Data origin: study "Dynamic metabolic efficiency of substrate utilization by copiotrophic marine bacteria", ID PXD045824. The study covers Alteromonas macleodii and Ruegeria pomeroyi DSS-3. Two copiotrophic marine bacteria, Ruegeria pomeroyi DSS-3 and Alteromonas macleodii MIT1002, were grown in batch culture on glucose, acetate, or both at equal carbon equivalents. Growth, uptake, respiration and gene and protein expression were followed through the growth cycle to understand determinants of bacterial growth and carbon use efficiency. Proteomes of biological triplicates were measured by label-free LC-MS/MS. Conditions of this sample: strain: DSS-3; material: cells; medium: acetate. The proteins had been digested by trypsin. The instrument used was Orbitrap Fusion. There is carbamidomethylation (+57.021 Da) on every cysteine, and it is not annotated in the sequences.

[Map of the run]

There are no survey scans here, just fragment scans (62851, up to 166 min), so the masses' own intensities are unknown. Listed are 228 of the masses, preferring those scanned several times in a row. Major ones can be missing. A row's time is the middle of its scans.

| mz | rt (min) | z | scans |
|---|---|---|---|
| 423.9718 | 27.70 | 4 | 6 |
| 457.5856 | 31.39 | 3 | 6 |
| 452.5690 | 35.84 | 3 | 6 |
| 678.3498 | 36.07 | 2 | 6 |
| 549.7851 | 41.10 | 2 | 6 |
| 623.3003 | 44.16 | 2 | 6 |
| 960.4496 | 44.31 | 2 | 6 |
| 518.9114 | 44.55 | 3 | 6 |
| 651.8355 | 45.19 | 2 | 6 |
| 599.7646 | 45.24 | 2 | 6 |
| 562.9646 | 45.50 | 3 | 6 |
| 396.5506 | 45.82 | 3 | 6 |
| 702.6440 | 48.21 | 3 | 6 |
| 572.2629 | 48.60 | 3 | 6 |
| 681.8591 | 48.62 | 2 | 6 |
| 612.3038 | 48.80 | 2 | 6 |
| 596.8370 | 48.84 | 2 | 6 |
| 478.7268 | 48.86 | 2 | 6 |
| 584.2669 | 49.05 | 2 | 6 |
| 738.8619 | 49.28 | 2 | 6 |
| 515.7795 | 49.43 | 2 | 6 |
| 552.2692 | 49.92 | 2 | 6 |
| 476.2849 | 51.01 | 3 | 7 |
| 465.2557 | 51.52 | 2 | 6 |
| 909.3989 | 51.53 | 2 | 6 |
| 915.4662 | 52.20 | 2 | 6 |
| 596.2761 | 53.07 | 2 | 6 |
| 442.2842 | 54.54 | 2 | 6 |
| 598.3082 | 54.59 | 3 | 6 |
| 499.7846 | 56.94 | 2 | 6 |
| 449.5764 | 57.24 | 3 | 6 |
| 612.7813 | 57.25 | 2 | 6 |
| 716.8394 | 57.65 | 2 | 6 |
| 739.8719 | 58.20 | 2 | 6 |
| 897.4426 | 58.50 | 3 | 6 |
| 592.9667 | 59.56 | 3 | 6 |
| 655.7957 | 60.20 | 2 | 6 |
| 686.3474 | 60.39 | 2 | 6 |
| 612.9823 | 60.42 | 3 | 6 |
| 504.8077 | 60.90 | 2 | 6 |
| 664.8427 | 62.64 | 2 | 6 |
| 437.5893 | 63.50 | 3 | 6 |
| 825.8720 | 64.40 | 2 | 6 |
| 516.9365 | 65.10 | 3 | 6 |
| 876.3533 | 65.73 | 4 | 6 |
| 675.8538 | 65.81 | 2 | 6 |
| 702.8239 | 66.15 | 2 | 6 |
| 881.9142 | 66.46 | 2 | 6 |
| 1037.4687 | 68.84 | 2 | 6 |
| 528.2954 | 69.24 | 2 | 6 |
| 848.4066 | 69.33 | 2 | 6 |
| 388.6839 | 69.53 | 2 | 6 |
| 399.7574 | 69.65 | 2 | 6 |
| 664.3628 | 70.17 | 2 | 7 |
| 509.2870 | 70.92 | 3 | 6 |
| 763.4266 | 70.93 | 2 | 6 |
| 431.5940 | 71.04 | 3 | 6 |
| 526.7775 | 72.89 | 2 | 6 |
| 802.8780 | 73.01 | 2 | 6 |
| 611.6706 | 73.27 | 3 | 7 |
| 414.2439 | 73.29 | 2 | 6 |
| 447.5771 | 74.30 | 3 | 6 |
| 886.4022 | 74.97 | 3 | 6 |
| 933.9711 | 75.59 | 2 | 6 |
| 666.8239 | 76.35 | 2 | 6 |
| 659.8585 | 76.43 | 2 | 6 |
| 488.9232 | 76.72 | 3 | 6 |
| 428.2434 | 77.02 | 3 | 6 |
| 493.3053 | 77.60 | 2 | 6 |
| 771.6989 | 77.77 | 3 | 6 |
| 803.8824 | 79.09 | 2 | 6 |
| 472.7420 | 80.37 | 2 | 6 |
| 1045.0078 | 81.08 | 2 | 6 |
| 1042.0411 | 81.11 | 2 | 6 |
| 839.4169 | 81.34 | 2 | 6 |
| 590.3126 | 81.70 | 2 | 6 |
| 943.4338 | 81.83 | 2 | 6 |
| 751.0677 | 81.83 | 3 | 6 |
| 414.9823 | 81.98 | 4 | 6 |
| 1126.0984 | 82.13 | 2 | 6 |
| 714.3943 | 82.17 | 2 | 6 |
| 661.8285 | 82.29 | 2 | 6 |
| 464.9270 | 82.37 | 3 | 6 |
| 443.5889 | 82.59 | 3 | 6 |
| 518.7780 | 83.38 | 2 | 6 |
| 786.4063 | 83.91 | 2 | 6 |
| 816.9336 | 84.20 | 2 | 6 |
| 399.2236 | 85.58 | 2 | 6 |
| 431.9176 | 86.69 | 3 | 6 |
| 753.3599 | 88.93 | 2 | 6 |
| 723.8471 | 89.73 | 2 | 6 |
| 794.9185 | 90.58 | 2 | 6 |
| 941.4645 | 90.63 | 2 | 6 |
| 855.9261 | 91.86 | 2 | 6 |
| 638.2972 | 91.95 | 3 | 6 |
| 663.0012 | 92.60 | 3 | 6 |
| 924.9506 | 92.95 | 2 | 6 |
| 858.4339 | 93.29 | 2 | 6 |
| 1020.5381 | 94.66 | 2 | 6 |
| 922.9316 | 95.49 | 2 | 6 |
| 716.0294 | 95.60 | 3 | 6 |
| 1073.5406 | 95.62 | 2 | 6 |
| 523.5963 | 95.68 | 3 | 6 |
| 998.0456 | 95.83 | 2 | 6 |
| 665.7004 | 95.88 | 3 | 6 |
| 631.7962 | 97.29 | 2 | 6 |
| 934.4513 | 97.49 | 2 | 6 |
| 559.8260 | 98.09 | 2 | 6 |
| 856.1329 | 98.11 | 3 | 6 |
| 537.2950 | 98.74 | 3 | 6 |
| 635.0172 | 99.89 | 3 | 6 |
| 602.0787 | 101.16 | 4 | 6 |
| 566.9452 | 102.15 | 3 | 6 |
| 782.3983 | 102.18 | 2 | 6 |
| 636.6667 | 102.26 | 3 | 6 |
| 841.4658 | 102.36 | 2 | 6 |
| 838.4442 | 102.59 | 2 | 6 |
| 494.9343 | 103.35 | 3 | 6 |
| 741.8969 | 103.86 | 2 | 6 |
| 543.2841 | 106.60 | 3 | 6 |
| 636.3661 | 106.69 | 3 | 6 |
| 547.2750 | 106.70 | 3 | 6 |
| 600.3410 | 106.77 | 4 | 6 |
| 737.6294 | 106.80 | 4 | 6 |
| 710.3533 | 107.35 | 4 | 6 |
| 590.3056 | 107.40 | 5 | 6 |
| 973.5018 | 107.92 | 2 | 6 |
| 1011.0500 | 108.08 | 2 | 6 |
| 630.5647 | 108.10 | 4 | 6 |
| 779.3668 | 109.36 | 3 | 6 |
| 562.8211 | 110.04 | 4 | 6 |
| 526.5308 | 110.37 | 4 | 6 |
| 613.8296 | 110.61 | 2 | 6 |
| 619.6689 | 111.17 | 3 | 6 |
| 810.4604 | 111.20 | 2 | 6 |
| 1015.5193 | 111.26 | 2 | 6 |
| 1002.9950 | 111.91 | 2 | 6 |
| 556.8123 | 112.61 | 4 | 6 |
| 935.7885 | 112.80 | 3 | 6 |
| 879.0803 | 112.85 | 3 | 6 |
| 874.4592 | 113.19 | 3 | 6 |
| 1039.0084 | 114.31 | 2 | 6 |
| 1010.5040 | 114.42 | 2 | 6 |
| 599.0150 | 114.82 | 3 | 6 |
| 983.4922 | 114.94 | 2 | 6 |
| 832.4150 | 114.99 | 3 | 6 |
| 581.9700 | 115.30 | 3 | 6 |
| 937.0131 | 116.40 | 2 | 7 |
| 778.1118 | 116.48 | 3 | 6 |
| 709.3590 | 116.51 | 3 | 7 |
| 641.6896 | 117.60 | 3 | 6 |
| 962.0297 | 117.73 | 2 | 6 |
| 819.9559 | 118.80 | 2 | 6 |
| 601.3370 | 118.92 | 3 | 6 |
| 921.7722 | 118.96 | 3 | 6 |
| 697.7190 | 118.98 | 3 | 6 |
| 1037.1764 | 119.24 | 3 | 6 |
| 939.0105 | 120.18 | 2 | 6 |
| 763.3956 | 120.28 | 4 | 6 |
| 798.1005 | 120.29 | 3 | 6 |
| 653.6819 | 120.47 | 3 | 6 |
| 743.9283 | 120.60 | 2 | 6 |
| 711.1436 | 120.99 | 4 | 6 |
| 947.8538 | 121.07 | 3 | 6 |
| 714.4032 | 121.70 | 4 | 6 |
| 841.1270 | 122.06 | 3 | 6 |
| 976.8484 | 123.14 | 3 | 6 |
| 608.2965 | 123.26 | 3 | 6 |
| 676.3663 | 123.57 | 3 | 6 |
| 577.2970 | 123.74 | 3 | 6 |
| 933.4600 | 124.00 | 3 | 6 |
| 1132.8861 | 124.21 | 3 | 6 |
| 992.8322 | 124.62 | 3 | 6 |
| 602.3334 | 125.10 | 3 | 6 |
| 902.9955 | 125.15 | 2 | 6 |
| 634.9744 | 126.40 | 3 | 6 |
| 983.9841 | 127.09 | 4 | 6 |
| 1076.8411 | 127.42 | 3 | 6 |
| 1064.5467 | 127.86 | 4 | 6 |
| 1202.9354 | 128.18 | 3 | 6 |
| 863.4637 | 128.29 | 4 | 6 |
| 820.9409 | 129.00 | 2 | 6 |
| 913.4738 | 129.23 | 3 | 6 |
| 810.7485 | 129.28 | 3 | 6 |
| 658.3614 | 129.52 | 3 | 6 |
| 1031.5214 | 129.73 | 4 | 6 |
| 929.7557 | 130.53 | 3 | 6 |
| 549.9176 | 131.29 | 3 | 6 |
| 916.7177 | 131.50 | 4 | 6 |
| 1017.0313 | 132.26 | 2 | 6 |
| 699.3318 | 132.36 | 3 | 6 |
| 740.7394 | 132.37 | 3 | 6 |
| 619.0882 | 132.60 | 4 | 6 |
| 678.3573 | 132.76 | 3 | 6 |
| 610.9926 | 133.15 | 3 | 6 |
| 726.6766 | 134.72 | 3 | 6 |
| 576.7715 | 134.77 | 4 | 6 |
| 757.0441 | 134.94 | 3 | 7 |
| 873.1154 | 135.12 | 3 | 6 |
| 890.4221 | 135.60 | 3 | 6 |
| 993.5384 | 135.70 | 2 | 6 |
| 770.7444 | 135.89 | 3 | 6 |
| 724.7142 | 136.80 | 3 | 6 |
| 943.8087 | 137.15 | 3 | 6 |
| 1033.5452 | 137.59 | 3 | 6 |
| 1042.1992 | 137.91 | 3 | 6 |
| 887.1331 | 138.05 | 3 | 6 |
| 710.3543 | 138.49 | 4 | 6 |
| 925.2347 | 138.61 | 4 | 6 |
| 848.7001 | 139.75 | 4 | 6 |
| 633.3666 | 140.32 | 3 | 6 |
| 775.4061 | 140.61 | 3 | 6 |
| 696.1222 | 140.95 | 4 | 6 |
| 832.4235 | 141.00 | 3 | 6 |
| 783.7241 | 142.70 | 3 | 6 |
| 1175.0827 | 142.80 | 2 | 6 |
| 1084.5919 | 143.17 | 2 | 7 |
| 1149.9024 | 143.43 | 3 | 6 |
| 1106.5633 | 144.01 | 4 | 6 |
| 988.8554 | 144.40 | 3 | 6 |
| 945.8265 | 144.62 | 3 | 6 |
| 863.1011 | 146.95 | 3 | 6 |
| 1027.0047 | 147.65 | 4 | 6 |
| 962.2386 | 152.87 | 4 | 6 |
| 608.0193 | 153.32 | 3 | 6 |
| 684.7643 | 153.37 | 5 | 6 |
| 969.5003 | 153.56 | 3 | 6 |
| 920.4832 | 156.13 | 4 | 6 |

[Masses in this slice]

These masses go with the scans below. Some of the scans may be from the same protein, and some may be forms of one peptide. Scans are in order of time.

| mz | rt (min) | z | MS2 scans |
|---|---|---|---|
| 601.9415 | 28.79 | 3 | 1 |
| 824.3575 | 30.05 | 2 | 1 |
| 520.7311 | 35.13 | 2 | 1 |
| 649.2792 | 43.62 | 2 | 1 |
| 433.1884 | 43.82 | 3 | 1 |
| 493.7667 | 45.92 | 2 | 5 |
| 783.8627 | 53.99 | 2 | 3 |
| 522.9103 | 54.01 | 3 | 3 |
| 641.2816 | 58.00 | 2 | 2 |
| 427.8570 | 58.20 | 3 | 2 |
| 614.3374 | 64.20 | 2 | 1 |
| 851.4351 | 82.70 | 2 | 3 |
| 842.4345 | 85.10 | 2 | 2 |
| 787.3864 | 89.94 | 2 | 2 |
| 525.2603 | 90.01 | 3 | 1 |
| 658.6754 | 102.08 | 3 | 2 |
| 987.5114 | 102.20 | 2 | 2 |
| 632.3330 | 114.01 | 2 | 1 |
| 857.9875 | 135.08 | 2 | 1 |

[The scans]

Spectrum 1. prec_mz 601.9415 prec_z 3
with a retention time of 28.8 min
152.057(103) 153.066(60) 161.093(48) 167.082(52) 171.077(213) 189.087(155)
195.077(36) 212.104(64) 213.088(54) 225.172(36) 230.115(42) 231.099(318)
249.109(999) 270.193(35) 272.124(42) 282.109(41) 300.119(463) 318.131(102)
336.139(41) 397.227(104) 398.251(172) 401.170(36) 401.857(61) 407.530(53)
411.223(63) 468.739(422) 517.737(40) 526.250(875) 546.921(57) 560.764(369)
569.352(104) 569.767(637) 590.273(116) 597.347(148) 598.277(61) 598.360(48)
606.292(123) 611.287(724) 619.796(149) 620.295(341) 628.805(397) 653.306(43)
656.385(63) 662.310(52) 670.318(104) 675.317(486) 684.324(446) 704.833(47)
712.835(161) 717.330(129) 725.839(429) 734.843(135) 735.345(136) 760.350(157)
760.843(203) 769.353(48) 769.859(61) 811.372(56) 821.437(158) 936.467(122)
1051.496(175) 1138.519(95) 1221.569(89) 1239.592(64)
Call: RLQQASHDDSTQTSTE (confidence 99%)
From: Uncharacterized protein (SPO1735, Q5LSN2)
Annotated peaks: y2 = 249.109 | y3 = 336.139 | b2 = 270.193 | b3 = 398.251 | b5 = 597.347 | b7 = 821.437 | b7^2+ = 411.223 | b8 = 936.467 | b8^2+ = 468.739 | b9 = 1051.496 | b9^2+ = 526.250 | b10 = 1138.519 | b10^2+ = 569.767 | b11^2+ = 620.295 | b12^2+ = 684.324 | b13^2+ = 734.843 | y2-H2O = 231.099 | y3-H2O = 318.131 | b9-NH3^2+ = 517.737 | b10-H2O^2+ = 560.764 | b11-H2O = 1221.569 | b11-H2O^2+ = 611.287 | b12-H2O^2+ = 675.317 | b13-H2O^2+ = 725.839 | b14-H2O^2+ = 769.353 | a5 = 569.352 | internal ST-CO = 161.093 | internal ST-H2O = 171.077 | internal ST = 189.087 | internal TQ-H2O = 212.104 | internal TQ = 230.115 | b13^2+ isotope = 735.345 | b14-H2O^2+ isotope = 769.859

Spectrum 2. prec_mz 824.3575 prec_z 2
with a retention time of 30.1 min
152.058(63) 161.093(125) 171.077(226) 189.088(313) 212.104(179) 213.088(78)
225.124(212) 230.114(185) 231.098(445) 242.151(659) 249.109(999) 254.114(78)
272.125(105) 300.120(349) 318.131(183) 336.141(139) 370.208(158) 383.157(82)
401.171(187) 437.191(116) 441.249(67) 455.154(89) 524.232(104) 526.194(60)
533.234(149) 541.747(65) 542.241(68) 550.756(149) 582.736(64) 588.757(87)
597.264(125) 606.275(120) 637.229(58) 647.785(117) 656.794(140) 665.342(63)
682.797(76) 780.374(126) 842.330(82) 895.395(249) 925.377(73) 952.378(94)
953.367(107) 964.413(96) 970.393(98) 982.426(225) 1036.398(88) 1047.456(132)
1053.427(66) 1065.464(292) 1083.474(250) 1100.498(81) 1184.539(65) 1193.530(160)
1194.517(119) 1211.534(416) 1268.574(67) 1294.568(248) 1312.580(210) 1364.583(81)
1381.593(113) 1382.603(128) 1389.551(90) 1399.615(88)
Against scan 1, the neutral mass is about 156.10 Da lighter. Shared peaks include scan 1's y2 and y3. Shifted by that mass: that scan's b3 to 242.151 (b2 here), b5 to 441.249 (b4 here), b7 to 665.342 (b6 here), b8 to 780.374 (b7 here), b9 to 895.395 (b8 here).
Call: LQQASHDDSTQTSTE (confidence 99%)
From: Uncharacterized protein (SPO1735, Q5LSN2)
Annotated peaks: y2 = 249.109 | y3 = 336.141 | y4 = 437.191 | b2 = 242.151 | b3 = 370.208 | b4 = 441.249 | b6 = 665.342 | b7 = 780.374 | b8 = 895.395 | b9 = 982.426 | b10 = 1083.474 | b10^2+ = 542.241 | b11 = 1211.534 | b11^2+ = 606.275 | b12 = 1312.580 | b12^2+ = 656.794 | b13 = 1399.615 | y2-H2O = 231.098 | y3-H2O = 318.131 | y13-NH3 = 1389.551 | b2-NH3 = 225.124 | b9-H2O = 964.413 | b10-H2O = 1065.464 | b10-H2O^2+ = 533.234 | b11-H2O = 1193.530 | b11-NH3 = 1194.517 | b11-H2O^2+ = 597.264 | b12-H2O = 1294.568 | b12-H2O^2+ = 647.785 | b13-H2O = 1381.593 | internal ST-CO = 161.093 | internal ST-H2O = 171.077 | internal ST = 189.088 | internal TQ-H2O = 212.104 | internal TQ = 230.114 | internal SHDD = 455.154 | b13-H2O isotope = 1382.603

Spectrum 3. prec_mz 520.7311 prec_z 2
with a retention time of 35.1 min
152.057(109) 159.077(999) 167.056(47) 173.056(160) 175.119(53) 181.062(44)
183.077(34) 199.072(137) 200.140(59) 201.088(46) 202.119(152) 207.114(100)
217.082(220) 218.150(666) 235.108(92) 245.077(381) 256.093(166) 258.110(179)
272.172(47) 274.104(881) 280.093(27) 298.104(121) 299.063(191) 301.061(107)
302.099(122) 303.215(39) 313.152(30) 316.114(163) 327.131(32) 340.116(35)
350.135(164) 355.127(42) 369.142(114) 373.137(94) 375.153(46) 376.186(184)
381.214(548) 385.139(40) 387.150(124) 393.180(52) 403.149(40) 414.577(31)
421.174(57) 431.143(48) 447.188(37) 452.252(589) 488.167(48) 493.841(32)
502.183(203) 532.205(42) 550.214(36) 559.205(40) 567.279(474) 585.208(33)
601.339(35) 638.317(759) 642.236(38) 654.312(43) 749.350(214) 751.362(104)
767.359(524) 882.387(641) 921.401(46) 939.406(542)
Call: TGDEADAYAK (confidence 99%)
From: Aldolase (SPO1886, Q5LS82)
Annotated peaks: y2 = 218.150 | y3 = 381.214 | y4 = 452.252 | y5 = 567.279 | y6 = 638.317 | y7 = 767.359 | y8 = 882.387 | y9 = 939.406 | b2 = 159.077 | b3 = 274.104 | b4 = 403.149 | y2-H2O = 200.140 | y7-H2O = 749.350 | y9-H2O = 921.401 | b3-H2O = 256.093 | b4-H2O = 385.139 | b7-H2O = 642.236 | a4 = 375.153 | internal GD = 173.056 | internal EA-H2O = 183.077 | internal EA = 201.088 | internal AY-CO = 207.114 | internal DE-CO = 217.082 | internal AY = 235.108 | internal DE = 245.077 | internal ADA = 258.110 | internal DEA-H2O = 298.104 | internal GDE = 302.099 | internal DEA = 316.114 | internal DAY = 350.135 | internal GDEA = 373.137 | internal EADA = 387.150 | internal ADAY = 421.174 | internal DEAD = 431.143

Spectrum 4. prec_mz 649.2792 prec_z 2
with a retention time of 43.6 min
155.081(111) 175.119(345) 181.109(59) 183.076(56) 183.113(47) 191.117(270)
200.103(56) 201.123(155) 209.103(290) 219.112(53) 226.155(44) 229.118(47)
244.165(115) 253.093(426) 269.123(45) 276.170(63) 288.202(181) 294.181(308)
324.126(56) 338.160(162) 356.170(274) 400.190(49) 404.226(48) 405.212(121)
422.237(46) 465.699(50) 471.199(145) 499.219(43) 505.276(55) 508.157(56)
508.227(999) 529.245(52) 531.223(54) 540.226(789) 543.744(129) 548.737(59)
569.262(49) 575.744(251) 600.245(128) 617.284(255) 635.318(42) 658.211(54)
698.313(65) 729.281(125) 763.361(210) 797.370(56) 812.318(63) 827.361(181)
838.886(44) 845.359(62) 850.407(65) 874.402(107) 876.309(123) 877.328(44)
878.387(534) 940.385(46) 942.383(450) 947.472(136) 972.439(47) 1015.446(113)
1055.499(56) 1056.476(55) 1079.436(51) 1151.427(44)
Call: FAHDEEM[Oxidation]QFK (confidence 99%)
From: Aldolase (SPO1886, Q5LS82)
Annotated peaks: y2 = 294.181 | y3 = 422.237 | y5 = 698.313 | y6 = 827.361 | y7 = 942.383 | y8 = 1079.436 | y8^2+ = 540.226 | y9^2+ = 575.744 | b2 = 219.112 | b3 = 356.170 | b4 = 471.199 | b5 = 600.245 | b6 = 729.281 | b7 = 876.309 | b9 = 1151.427 | y2-H2O = 276.170 | y3-H2O = 404.226 | y3-NH3 = 405.212 | y4-CH4SO = 505.276 | y6-CH4SO = 763.361 | y7-CH4SO = 878.387 | y8-CH4SO = 1015.446 | y8-CH4SO^2+ = 508.227 | y8-H2O^2+ = 531.223 | y9-CH4SO^2+ = 543.744 | b3-H2O = 338.160 | b7-CH4SO = 812.318 | a2 = 191.117

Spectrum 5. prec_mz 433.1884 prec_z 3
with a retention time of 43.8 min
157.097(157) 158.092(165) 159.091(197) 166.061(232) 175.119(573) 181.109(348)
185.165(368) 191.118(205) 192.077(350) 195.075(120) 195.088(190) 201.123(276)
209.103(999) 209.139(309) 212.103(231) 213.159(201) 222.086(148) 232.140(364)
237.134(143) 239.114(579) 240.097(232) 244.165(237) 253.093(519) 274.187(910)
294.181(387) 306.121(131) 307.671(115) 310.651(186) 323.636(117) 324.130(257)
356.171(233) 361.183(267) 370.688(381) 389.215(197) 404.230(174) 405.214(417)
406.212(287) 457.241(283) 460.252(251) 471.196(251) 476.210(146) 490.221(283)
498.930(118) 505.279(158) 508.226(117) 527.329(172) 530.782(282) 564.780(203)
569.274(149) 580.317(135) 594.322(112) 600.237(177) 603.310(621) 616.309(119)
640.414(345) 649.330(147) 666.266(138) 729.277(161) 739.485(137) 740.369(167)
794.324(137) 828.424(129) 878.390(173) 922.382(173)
Same neutral mass as scan 4, in a different charge state and at about the same time. Recurring here: scan 4's b3, b4, b5, b6 and y2.
Call: FAHDEEM[Oxidation]QFK (confidence 90%)
From: Aldolase (SPO1886, Q5LS82)
Annotated peaks: y2 = 294.181 | y4 = 569.274 | b3 = 356.171 | b4 = 471.196 | b5 = 600.237 | b6 = 729.277 | y3-H2O = 404.230 | y3-NH3 = 405.214 | y7-CH4SO = 878.390 | a2 = 191.118
Another precursor seems to contribute: EQEVAHLEEGR [z=3] - y1 = 175.119 | y2 = 232.140 | y3 = 361.183 | y4 = 490.221 | y5 = 603.310 | y6 = 740.369

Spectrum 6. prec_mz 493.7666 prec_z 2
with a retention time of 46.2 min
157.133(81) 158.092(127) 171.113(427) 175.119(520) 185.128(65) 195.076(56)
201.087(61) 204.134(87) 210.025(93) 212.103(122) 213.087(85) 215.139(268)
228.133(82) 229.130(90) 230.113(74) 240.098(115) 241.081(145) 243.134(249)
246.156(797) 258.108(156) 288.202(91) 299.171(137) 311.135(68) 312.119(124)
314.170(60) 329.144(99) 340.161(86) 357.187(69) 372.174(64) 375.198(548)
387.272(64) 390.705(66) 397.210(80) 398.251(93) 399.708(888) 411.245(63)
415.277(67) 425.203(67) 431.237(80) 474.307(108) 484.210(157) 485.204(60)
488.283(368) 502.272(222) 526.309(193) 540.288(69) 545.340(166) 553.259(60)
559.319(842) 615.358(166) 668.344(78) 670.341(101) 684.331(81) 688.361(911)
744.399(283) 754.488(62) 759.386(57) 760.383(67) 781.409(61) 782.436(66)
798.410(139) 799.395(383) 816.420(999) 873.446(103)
Call: AVQEALEAR (confidence 99%)
From: Uncharacterized protein (SPO1735, Q5LSN2)
Annotated peaks: y1 = 175.119 | y2 = 246.156 | y3 = 375.198 | y4 = 488.283 | y5 = 559.319 | y6 = 688.361 | y7 = 816.420 | b2 = 171.113 | b3 = 299.171 | y1-NH3 = 158.092 | y2-NH3 = 229.130 | y3-H2O = 357.187 | y7-H2O = 798.410 | y7-NH3 = 799.395 | y7-H2O^2+ = 399.708 | internal AL-CO = 157.133 | internal AL = 185.128 | internal EA = 201.087 | internal VQ = 228.133 | internal QE-CO = 230.113 | internal QE-H2O = 240.098 | internal QE = 258.108 | internal QEA-H2O = 311.135 | internal EAL = 314.170 | internal QEA = 329.144
Another precursor seems to contribute: LEEIAQARG [z=2] - b2 = 243.134 | b3 = 372.174 | y4 = 431.237 | y5 = 502.272 | y6 = 615.358 | y7 = 744.399 | y8 = 873.446

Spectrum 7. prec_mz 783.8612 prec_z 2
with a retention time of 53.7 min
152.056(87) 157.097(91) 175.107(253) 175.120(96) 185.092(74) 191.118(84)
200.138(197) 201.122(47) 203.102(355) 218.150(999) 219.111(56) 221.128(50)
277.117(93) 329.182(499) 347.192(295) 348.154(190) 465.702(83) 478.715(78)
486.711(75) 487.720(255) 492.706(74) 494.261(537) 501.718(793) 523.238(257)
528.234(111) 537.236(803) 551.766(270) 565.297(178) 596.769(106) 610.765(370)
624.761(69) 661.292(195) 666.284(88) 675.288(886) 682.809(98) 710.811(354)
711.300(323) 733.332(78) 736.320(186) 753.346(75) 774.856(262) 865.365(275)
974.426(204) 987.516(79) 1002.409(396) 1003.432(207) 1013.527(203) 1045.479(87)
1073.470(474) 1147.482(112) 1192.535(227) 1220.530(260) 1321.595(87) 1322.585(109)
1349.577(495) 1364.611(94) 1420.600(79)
Call: TTFDDREHAFEAK (confidence 99%)
From: Aldolase (SPO1886, Q5LS82)
Annotated peaks: y2 = 218.150 | y3 = 347.192 | y4 = 494.261 | y5 = 565.297 | y8 = 987.516 | y9^2+ = 551.766 | y11 = 1364.611 | y11^2+ = 682.809 | y12^2+ = 733.332 | b2 = 203.102 | b6 = 736.320 | b7 = 865.365 | b8 = 1002.409 | b8^2+ = 501.718 | b9 = 1073.470 | b9^2+ = 537.236 | b10 = 1220.530 | b10^2+ = 610.765 | b11 = 1349.577 | b11^2+ = 675.288 | b12 = 1420.600 | b12^2+ = 710.811 | y2-H2O = 200.138 | y2-NH3 = 201.122 | y3-H2O = 329.182 | b2-H2O = 185.092 | b8-H2O^2+ = 492.706 | b9-H2O^2+ = 528.234 | b11-H2O^2+ = 666.284 | a2 = 175.107 | a8 = 974.426 | a10 = 1192.535 | parent-H2O^2+ = 774.856 | internal AF-CO = 191.118 | internal AF = 219.111 | internal FE = 277.117 | internal AFE = 348.154

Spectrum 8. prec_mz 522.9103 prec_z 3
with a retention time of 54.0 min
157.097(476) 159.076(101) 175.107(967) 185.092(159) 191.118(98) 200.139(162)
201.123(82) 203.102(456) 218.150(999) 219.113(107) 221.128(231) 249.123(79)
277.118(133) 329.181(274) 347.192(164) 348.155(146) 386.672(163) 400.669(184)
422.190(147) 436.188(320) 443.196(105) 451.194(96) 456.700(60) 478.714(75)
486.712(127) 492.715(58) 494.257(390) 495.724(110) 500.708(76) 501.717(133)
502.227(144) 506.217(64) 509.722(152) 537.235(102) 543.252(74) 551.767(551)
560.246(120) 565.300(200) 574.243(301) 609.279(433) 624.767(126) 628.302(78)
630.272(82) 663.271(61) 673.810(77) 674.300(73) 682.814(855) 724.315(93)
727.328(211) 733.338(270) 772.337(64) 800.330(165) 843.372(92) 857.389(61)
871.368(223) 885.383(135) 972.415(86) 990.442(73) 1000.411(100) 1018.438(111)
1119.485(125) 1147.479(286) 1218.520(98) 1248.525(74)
The same neutral mass as scan 7, in a different charge state and at about the same time. Shared peaks include scan 7's b9^2+, y2, y3, y4, y5, y9^2+, y11^2+ and y12^2+.
Call: TTFDDREHAFEAK (confidence 99%)
From: Aldolase (SPO1886, Q5LS82)
Annotated peaks: y2 = 218.150 | y3 = 347.192 | y4 = 494.257 | y5 = 565.300 | y9^2+ = 551.767 | y10^2+ = 609.279 | y11^2+ = 682.814 | y12^2+ = 733.338 | b2 = 203.102 | b8^2+ = 501.717 | b9^2+ = 537.235 | y2-H2O = 200.139 | y2-NH3 = 201.123 | y3-H2O = 329.181 | y9-NH3^2+ = 543.252 | y11-H2O^2+ = 673.810 | y11-NH3^2+ = 674.300 | b2-H2O = 185.092 | b8-H2O^2+ = 492.715 | a2 = 175.107 | internal AF-CO = 191.118 | internal AF = 219.113 | internal TF-CO = 221.128 | internal TF = 249.123 | internal FE = 277.118 | internal AFE = 348.155

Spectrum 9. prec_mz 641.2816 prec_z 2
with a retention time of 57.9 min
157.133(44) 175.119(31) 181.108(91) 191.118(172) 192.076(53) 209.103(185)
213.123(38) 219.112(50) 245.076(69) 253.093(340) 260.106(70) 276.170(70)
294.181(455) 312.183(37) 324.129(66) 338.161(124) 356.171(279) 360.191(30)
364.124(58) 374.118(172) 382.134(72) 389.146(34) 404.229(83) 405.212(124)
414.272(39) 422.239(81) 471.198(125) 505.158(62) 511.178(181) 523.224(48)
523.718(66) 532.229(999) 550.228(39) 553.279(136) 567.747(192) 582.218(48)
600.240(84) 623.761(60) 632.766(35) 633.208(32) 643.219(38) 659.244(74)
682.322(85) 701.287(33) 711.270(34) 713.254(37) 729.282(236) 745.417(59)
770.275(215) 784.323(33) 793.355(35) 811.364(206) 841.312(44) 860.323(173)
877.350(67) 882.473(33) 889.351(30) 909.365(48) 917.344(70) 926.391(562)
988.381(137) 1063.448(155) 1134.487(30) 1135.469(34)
Relative to scan 5, this peptide measures about 15.99 Da lighter. The peaks in common include that scan's b3, b4, b5, b6 and y2. Shifted by that mass: that scan's y4 to 553.279.
Call: FAHDEEMQFK (confidence 99%)
From: Aldolase (SPO1886, Q5LS82)
Annotated peaks: y2 = 294.181 | y3 = 422.239 | y4 = 553.279 | y5 = 682.322 | y6 = 811.364 | y7 = 926.391 | y8 = 1063.448 | y8^2+ = 532.229 | y9 = 1134.487 | y9^2+ = 567.747 | b2 = 219.112 | b3 = 356.171 | b4 = 471.198 | b5 = 600.240 | b6 = 729.282 | b7 = 860.323 | b8 = 988.381 | y2-H2O = 276.170 | y3-H2O = 404.229 | y3-NH3 = 405.212 | y6-H2O = 793.355 | y7-NH3 = 909.365 | y8-H2O^2+ = 523.224 | y8-NH3^2+ = 523.718 | b3-H2O = 338.161 | b6-H2O = 711.270 | a2 = 191.118 | a6 = 701.287 | parent-NH3^2+ = 632.766 | internal AH-CO = 181.108 | internal AH = 209.103 | internal DE = 245.076 | internal HD = 253.093 | internal MQ = 260.106 | internal AHD = 324.129 | internal HDE-H2O = 364.124 | internal DEE = 374.118 | internal HDE = 382.134 | internal EMQ = 389.146 | internal DEEM = 505.158 | internal HDEE = 511.178

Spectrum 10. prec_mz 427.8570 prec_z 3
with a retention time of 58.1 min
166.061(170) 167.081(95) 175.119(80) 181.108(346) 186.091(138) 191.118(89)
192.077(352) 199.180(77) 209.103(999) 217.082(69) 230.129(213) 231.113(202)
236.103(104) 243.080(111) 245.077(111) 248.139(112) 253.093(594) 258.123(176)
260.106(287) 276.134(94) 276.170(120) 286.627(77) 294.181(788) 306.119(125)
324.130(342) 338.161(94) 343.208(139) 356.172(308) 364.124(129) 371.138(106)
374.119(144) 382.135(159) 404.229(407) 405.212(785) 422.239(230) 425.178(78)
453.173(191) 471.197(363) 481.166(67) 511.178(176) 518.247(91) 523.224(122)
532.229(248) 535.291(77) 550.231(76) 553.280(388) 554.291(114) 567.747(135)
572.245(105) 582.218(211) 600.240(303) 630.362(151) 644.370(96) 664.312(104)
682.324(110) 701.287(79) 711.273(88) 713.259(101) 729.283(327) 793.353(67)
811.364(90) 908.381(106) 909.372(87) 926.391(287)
The same neutral mass as scan 9, at another charge and at about the same time. Recurring here: scan 9's y2, y3, y4, y5, y6, y7, y8^2+ and y9^2+.
Call: FAHDEEMQFK (confidence 99%)
From: Aldolase (SPO1886, Q5LS82)
Annotated peaks: y2 = 294.181 | y3 = 422.239 | y4 = 553.280 | y5 = 682.324 | y6 = 811.364 | y7 = 926.391 | y8^2+ = 532.229 | y9^2+ = 567.747 | b3 = 356.172 | b4 = 471.197 | b4^2+ = 236.103 | b5 = 600.240 | b6 = 729.283 | y2-H2O = 276.170 | y3-H2O = 404.229 | y3-NH3 = 405.212 | y5-H2O = 664.312 | y6-H2O = 793.353 | y7-H2O = 908.381 | y7-NH3 = 909.372 | y8-H2O^2+ = 523.224 | b3-H2O = 338.161 | b6-H2O = 711.273 | a2 = 191.118 | a5 = 572.245 | a6 = 701.287 | internal AH-CO = 181.108 | internal AH = 209.103 | internal DE-CO = 217.082 | internal DE = 245.077 | internal QF-CO = 248.139 | internal HD = 253.093 | internal MQ = 260.106 | internal QF = 276.134 | internal AHD = 324.130 | internal HDE-H2O = 364.124 | internal DEE = 374.119 | internal HDE = 382.135 | internal AHDE = 453.173 | internal HDEE = 511.178

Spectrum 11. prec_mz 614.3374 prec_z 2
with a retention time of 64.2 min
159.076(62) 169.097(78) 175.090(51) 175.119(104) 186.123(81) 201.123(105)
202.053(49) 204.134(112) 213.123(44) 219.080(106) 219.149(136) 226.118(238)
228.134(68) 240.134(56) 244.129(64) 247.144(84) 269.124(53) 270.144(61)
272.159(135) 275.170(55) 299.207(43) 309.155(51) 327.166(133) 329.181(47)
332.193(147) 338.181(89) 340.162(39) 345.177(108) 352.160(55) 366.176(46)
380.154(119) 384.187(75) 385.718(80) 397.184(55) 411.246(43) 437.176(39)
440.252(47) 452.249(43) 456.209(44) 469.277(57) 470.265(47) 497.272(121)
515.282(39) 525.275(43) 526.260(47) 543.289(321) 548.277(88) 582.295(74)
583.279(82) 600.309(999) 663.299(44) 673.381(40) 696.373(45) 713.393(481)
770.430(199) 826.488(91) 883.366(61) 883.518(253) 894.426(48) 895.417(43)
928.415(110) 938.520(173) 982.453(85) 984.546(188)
Call: GSVTGLIGPNGAGK (confidence 99%)
From: Branched-chain amino acid ABC transporter, ATP-binding protein (SPO1938, Q5LS32)
Annotated peaks: y2 = 204.134 | y3 = 275.170 | y4 = 332.193 | y6 = 543.289 | y7 = 600.309 | y8 = 713.393 | y11 = 984.546 | b3 = 244.129 | b4 = 345.177 | b6 = 515.282 | y2-H2O = 186.123 | y6-NH3 = 526.260 | y7-NH3 = 583.279 | y8-NH3 = 696.373 | b3-H2O = 226.118 | b4-H2O = 327.166 | b5-H2O = 384.187 | b6-H2O = 497.272 | internal TG = 159.076 | internal VT = 201.123 | internal GPN = 269.124 | internal TGL = 272.159 | internal PNGA = 340.162 | internal PNGAG = 397.184
Another precursor seems to contribute: MAQDPATGEPAPYVHVR [z=3] - y1 = 175.119 | y3 = 411.246 | y5 = 673.381 | y6 = 770.430 | y8 = 938.520

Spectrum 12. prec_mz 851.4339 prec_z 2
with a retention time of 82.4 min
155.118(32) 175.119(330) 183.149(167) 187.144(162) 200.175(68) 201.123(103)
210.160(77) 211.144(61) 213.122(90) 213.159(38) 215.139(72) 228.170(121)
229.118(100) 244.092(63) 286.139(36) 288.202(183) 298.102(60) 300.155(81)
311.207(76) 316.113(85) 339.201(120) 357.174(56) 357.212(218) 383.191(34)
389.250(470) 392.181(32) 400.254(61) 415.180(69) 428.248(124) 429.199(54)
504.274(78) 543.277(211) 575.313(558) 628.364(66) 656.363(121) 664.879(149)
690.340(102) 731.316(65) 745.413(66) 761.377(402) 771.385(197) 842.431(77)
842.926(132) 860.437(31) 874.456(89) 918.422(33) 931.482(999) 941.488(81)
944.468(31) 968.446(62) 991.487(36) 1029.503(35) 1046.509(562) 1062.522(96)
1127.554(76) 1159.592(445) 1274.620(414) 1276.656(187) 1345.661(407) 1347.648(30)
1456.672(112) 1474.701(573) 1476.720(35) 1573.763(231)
Call: KVEADLDGLADADTIR (confidence 99%)
From: Aldolase (SPO1886, Q5LS82)
Annotated peaks: y1 = 175.119 | y2 = 288.202 | y3 = 389.250 | y4 = 504.274 | y5 = 575.313 | y6 = 690.340 | y7 = 761.377 | y8 = 874.456 | y9 = 931.482 | y10 = 1046.509 | y11 = 1159.592 | y12 = 1274.620 | y13 = 1345.661 | y14 = 1474.701 | y15 = 1573.763 | b2 = 228.170 | b3 = 357.212 | b4 = 428.248 | b5 = 543.277 | b6 = 656.363 | b7 = 771.385 | b9 = 941.488 | b11 = 1127.554 | b2-H2O = 210.160 | b2-NH3 = 211.144 | b3-H2O = 339.201 | a2 = 200.175 | a4 = 400.254 | a6 = 628.364 | parent-H2O^2+ = 842.431 | parent-NH3^2+ = 842.926 | internal TI-CO = 187.144 | internal VE-CO = 201.123 | internal TI = 215.139 | internal VE = 229.118 | internal LDG = 286.139 | internal EAD-H2O = 298.102 | internal VEA = 300.155 | internal EAD = 316.113 | internal DGLA = 357.174 | internal VEAD = 415.180 | internal EADL = 429.199

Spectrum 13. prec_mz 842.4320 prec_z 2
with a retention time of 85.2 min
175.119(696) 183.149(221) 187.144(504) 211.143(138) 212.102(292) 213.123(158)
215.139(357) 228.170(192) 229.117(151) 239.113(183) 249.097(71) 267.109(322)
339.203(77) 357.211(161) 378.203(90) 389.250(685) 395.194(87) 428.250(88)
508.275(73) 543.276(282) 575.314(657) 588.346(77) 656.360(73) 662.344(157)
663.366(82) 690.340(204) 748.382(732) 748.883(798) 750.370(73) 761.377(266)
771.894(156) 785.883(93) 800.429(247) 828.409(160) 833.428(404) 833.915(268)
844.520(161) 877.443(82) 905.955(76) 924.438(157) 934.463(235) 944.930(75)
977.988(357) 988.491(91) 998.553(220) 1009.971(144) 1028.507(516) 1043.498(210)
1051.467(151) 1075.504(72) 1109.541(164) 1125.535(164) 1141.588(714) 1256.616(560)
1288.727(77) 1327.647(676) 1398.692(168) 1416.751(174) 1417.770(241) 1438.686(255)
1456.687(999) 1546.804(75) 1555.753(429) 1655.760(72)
Compared with scan 12, this peptide measures about 18.00 Da lighter. Recurring here: scan 12's b4, b5, b6, y1, y3, y5, y6 and y7. Shifted by that mass: scan 12's b11 to 1109.541, y10 to 1028.507, y11 to 1141.588, y12 to 1256.616, y13 to 1327.647.
Call: KVEADLD[Dehydrated]GLADADTIR (confidence 75%)
From: Aldolase (SPO1886, Q5LS82), if the peptide is right
Annotated peaks: y1 = 175.119 | y3 = 389.250 | y5 = 575.314 | y6 = 690.340 | y7 = 761.377 | y10 = 1028.507 | y11 = 1141.588 | y12 = 1256.616 | y13 = 1327.647 | y14 = 1456.687 | y15 = 1555.753 | b2 = 228.170 | b3 = 357.211 | b4 = 428.250 | b5 = 543.276 | b6 = 656.360 | b11 = 1109.541 | y14-H2O = 1438.686 | b2-NH3 = 211.143 | b3-H2O = 339.203 | parent-H2O^2+ = 833.428 | parent-NH3^2+ = 833.915 | internal TI-CO = 187.144 | internal TI = 215.139 | internal VE = 229.117

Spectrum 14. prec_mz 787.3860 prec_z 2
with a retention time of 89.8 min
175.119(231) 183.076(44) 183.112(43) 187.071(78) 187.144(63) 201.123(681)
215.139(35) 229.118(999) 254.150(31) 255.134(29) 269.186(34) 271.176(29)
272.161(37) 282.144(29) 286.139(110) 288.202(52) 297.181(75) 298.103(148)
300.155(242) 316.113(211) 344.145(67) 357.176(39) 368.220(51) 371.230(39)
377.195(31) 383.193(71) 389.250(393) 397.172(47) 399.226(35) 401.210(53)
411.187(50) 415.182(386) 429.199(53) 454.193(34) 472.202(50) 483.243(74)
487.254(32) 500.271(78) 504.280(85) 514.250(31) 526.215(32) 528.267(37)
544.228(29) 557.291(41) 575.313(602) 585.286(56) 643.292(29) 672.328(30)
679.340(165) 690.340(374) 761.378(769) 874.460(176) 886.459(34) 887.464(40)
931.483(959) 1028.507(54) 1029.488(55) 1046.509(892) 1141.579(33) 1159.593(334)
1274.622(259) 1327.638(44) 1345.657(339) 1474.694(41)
Relative to scan 12, this peptide measures about 128.10 Da lighter. Shared peaks include that scan's y7, y8, y9, y10, y11, y12, y13 and y14. Moved by the same mass: scan 12's b3 to 229.118 (b2 here), b4 to 300.155 (b3 here), b5 to 415.182 (b4 here), b6 to 528.267 (b5 here), b7 to 643.292 (b6 here).
Call: VEADLDGLADADTIR (confidence 99%)
From: Aldolase (SPO1886, Q5LS82)
Annotated peaks: y1 = 175.119 | y2 = 288.202 | y3 = 389.250 | y4 = 504.280 | y5 = 575.313 | y6 = 690.340 | y7 = 761.378 | y8 = 874.460 | y9 = 931.483 | y10 = 1046.509 | y11 = 1159.593 | y12 = 1274.622 | y13 = 1345.657 | y14 = 1474.694 | b2 = 229.118 | b3 = 300.155 | b4 = 415.182 | b5 = 528.267 | b6 = 643.292 | y2-NH3 = 271.176 | y4-NH3 = 487.254 | y6-H2O = 672.328 | y10-H2O = 1028.507 | y10-NH3 = 1029.488 | y11-H2O = 1141.579 | y13-H2O = 1327.638 | b3-H2O = 282.144 | b4-H2O = 397.172 | a2 = 201.123 | a3 = 272.161 | a5 = 500.271 | internal AD = 187.071 | internal TI-CO = 187.144 | internal TI = 215.139 | internal LDG = 286.139 | internal EAD-H2O = 298.103 | internal EAD = 316.113 | internal DLD = 344.145 | internal DGLA = 357.176 | internal LDGL = 399.226 | internal EADL = 429.199

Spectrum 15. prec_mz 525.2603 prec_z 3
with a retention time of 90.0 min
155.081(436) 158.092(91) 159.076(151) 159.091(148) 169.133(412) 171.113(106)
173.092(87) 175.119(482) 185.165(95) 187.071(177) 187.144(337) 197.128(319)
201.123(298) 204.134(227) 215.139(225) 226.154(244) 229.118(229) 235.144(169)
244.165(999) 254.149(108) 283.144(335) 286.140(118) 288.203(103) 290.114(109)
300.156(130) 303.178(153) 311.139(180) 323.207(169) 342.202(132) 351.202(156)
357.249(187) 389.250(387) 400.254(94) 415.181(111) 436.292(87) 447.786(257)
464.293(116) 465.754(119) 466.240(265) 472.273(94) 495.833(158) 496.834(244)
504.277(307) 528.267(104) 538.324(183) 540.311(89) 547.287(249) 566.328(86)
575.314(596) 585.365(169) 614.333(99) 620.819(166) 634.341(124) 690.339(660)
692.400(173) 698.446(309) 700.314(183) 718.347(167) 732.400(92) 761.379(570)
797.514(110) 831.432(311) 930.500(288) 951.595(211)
Same neutral mass as scan 14, in a different charge state and at about the same time. Shared peaks include scan 14's b5, y1, y2, y3, y4, y5, y6 and y7.
Call: VEADLDGLADADTIR (confidence 99%)
From: Aldolase (SPO1886, Q5LS82)
Annotated peaks: y1 = 175.119 | y2 = 288.203 | y3 = 389.250 | y4 = 504.277 | y5 = 575.314 | y6 = 690.339 | y7 = 761.379 | y9^2+ = 466.240 | b2 = 229.118 | b3 = 300.156 | b4 = 415.181 | b5 = 528.267 | b7 = 700.314 | y1-NH3 = 158.092 | a2 = 201.123 | internal LDG = 286.140

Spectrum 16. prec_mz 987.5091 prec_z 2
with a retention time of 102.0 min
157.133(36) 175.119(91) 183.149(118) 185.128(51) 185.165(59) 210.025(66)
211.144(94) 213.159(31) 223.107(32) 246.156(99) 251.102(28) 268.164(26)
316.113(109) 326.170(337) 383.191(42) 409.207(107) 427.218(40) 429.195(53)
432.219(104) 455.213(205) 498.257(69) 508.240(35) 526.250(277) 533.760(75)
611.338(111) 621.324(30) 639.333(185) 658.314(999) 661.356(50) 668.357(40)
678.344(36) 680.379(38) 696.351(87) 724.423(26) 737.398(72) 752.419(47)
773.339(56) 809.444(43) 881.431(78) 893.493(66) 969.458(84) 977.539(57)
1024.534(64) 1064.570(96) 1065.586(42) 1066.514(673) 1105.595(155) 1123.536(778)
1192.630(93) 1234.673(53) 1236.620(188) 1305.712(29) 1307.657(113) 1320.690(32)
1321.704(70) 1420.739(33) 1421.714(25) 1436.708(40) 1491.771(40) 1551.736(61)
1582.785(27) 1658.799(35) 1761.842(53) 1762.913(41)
Call: LVPLDEALGPPVDPEGEAR (confidence 99%)
From: Uncharacterized protein (SPO1735, Q5LSN2)
Annotated peaks: y1 = 175.119 | y2 = 246.156 | y4 = 432.219 | y6 = 658.314 | y7 = 773.339 | y9 = 969.458 | y10 = 1066.514 | y10^2+ = 533.760 | y11 = 1123.536 | y12 = 1236.620 | y13 = 1307.657 | y14 = 1436.708 | y15 = 1551.736 | y17^2+ = 881.431 | b2 = 213.159 | a2 = 185.165 | internal AL-CO = 157.133 | internal PL-CO = 183.149 | internal AL = 185.128 | internal PL = 211.144 | internal LGP = 268.164 | internal DEA = 316.113 | internal PLD = 326.170 | internal PPVD = 409.207 | internal LDEA = 429.195 | internal PLDE = 455.213 | internal PLDEA = 526.250 | internal PLDEAL = 639.333

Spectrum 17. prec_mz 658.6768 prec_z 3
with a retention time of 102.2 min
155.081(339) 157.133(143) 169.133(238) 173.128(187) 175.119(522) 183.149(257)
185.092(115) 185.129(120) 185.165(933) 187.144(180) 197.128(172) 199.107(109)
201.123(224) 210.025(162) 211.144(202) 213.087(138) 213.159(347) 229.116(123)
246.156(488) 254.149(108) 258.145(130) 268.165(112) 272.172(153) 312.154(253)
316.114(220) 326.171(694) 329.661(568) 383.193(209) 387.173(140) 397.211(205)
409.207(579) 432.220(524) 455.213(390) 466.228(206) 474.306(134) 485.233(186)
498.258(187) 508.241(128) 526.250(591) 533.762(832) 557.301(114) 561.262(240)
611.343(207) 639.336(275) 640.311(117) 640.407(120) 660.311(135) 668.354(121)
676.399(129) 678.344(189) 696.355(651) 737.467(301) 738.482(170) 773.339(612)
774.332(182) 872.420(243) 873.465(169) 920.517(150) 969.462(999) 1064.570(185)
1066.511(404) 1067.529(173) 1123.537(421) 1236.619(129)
Same neutral mass as scan 16, in a different charge state and at about the same time. Recurring here: scan 16's y2, y4, y7, y9, y10, y10^2+, y11 and y12.
Call: LVPLDEALGPPVDPEGEAR (confidence 99%)
From: Uncharacterized protein (SPO1735, Q5LSN2)
Annotated peaks: y1 = 175.119 | y2 = 246.156 | y4 = 432.220 | y5 = 561.262 | y6^2+ = 329.661 | y7 = 773.339 | y7^2+ = 387.173 | y9 = 969.462 | y9^2+ = 485.233 | y10 = 1066.511 | y10^2+ = 533.762 | y11 = 1123.537 | y12 = 1236.619 | b2 = 213.159 | a2 = 185.165 | internal GP = 155.081 | internal AL-CO = 157.133 | internal VP-CO = 169.133 | internal PL-CO = 183.149 | internal DP-CO = 185.092 | internal AL = 185.129 | internal VP = 197.128 | internal LD-CO = 201.123 | internal PL = 211.144 | internal DP = 213.087 | internal LD = 229.116 | internal LGP = 268.165 | internal PVD = 312.154 | internal DEA = 316.114 | internal PLD = 326.171 | internal PPVD = 409.207 | internal PLDE = 455.213 | internal PLDEA = 526.250 | internal PLDEAL = 639.336

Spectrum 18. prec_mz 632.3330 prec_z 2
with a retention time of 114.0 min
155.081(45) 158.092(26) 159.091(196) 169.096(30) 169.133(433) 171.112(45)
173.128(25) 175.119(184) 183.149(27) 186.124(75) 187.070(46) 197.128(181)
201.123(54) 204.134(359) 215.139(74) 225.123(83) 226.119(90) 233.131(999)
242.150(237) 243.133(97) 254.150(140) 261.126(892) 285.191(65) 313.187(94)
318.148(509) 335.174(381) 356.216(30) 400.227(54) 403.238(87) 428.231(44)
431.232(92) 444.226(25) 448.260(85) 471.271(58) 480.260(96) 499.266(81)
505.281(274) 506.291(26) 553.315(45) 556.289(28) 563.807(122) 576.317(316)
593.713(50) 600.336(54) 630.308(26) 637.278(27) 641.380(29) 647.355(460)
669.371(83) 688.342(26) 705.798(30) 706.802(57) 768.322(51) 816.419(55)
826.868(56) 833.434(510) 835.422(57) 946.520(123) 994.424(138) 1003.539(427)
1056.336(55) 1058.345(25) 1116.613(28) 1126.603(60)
Call: M[Oxidation]LGLWAAGLMGK (confidence 99%)
From: Aldolase (SPO1886, Q5LS82)
Annotated peaks: y2 = 204.134 | y3 = 335.174 | y4 = 448.260 | y5 = 505.281 | y6 = 576.317 | y7 = 647.355 | y8 = 833.434 | y9 = 946.520 | y10 = 1003.539 | y11 = 1116.613 | b2 = 261.126 | b3 = 318.148 | b4 = 431.232 | b6 = 688.342 | y2-H2O = 186.124 | b2-CH4SO = 197.128 | b3-CH4SO = 254.150 | b5-CH4SO = 553.315 | a2 = 233.131 | a4 = 403.238 | parent-CH4SO^2+ = 600.336 | internal LG = 171.112 | internal AGL = 242.150 | internal AAGL = 313.187 | internal GLWA = 428.231 | imm. W = 159.091

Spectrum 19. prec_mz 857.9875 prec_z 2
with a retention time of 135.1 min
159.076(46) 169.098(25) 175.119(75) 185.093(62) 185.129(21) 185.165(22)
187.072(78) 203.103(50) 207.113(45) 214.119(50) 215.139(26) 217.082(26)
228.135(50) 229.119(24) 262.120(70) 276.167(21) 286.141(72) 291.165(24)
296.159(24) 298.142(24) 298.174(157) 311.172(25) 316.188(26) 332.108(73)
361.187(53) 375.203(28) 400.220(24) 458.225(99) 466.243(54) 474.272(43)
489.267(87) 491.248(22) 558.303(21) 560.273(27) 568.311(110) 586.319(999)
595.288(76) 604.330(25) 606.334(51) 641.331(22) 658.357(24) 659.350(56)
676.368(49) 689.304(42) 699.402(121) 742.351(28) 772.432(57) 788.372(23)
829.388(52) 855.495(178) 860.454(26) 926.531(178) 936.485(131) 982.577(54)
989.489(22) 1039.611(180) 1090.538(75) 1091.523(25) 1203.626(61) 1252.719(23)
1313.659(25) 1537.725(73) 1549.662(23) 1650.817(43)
Call: TTLFNVIAGVLPPTSGK (confidence 99%)
From: Branched-chain amino acid ABC transporter, ATP-binding protein (SPO1938, Q5LS32)
Annotated peaks: y3 = 291.165 | y5 = 489.267 | y6 = 586.319 | y7 = 699.402 | y9 = 855.495 | y10 = 926.531 | y11 = 1039.611 | y13 = 1252.719 | b2 = 203.103 | b3 = 316.188 | b6 = 676.368 | y6-H2O = 568.311 | b2-H2O = 185.093 | b3-H2O = 298.174 | b5-NH3 = 560.273 | b6-H2O = 658.357 | b6-NH3 = 659.350 | b7-NH3 = 772.432 | internal IA = 185.129 | internal NV = 214.119 | internal TL = 215.139 | internal AGV = 228.135 | internal FN = 262.120 | internal PTS = 286.141 | internal PPT = 296.159 | internal FNV = 361.187 | internal LFN = 375.203 | internal LFNV = 474.272

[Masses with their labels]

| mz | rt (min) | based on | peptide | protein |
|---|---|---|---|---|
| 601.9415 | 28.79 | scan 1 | RLQQASHDDSTQTSTE | Uncharacterized protein (Q5LSN2) |
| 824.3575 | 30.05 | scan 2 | LQQASHDDSTQTSTE | Uncharacterized protein (Q5LSN2) |
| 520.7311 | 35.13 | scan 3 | TGDEADAYAK | Aldolase (Q5LS82) |
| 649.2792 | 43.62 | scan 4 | FAHDEEM[Oxidation]QFK | Aldolase (Q5LS82) |
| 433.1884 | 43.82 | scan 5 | FAHDEEM[Oxidation]QFK | Aldolase (Q5LS82) |
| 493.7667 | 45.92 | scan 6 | AVQEALEAR | Uncharacterized protein (Q5LSN2) |
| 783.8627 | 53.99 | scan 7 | TTFDDREHAFEAK | Aldolase (Q5LS82) |
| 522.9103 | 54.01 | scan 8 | TTFDDREHAFEAK | Aldolase (Q5LS82) |
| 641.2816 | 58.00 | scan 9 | FAHDEEMQFK | Aldolase (Q5LS82) |
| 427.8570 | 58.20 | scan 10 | FAHDEEMQFK | Aldolase (Q5LS82) |
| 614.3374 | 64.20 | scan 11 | GSVTGLIGPNGAGK | Branched-chain amino acid ABC transporter, ATP-binding protein (Q5LS32) |
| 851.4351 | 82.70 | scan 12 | KVEADLDGLADADTIR | Aldolase (Q5LS82) |
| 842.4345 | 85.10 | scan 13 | KVEADLD[Dehydrated]GLADADTIR (uncertain) | Aldolase (Q5LS82), if the peptide is right |
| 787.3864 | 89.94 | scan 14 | VEADLDGLADADTIR | Aldolase (Q5LS82) |
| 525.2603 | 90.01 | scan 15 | VEADLDGLADADTIR | Aldolase (Q5LS82) |
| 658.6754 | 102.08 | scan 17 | LVPLDEALGPPVDPEGEAR | Uncharacterized protein (Q5LSN2) |
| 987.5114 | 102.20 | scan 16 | LVPLDEALGPPVDPEGEAR | Uncharacterized protein (Q5LSN2) |
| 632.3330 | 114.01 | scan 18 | M[Oxidation]LGLWAAGLMGK | Aldolase (Q5LS82) |
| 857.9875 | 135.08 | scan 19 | TTLFNVIAGVLPPTSGK | Branched-chain amino acid ABC transporter, ATP-binding protein (Q5LS32) |

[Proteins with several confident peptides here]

- Scans 1, 2, 6, 16 and 17: 4 peptides of Uncharacterized protein (SPO1735, Q5LSN2). These scans cover residues 59-86 and 96-111 of its 111 residues.
- Scans 3, 4, 5, 7, 8, 9, 10, 12, 14, 15 and 18: 6 peptides of Aldolase (SPO1886, Q5LS82). These scans cover residues 2-24, 32-53 and 71-86 of its 105 residues. Scan 13 may belong here too.
- Scans 11 and 19: 2 peptides of Branched-chain amino acid ABC transporter, ATP-binding protein (SPO1938, Q5LS32). These scans cover residues 61-91 of its 296 residues.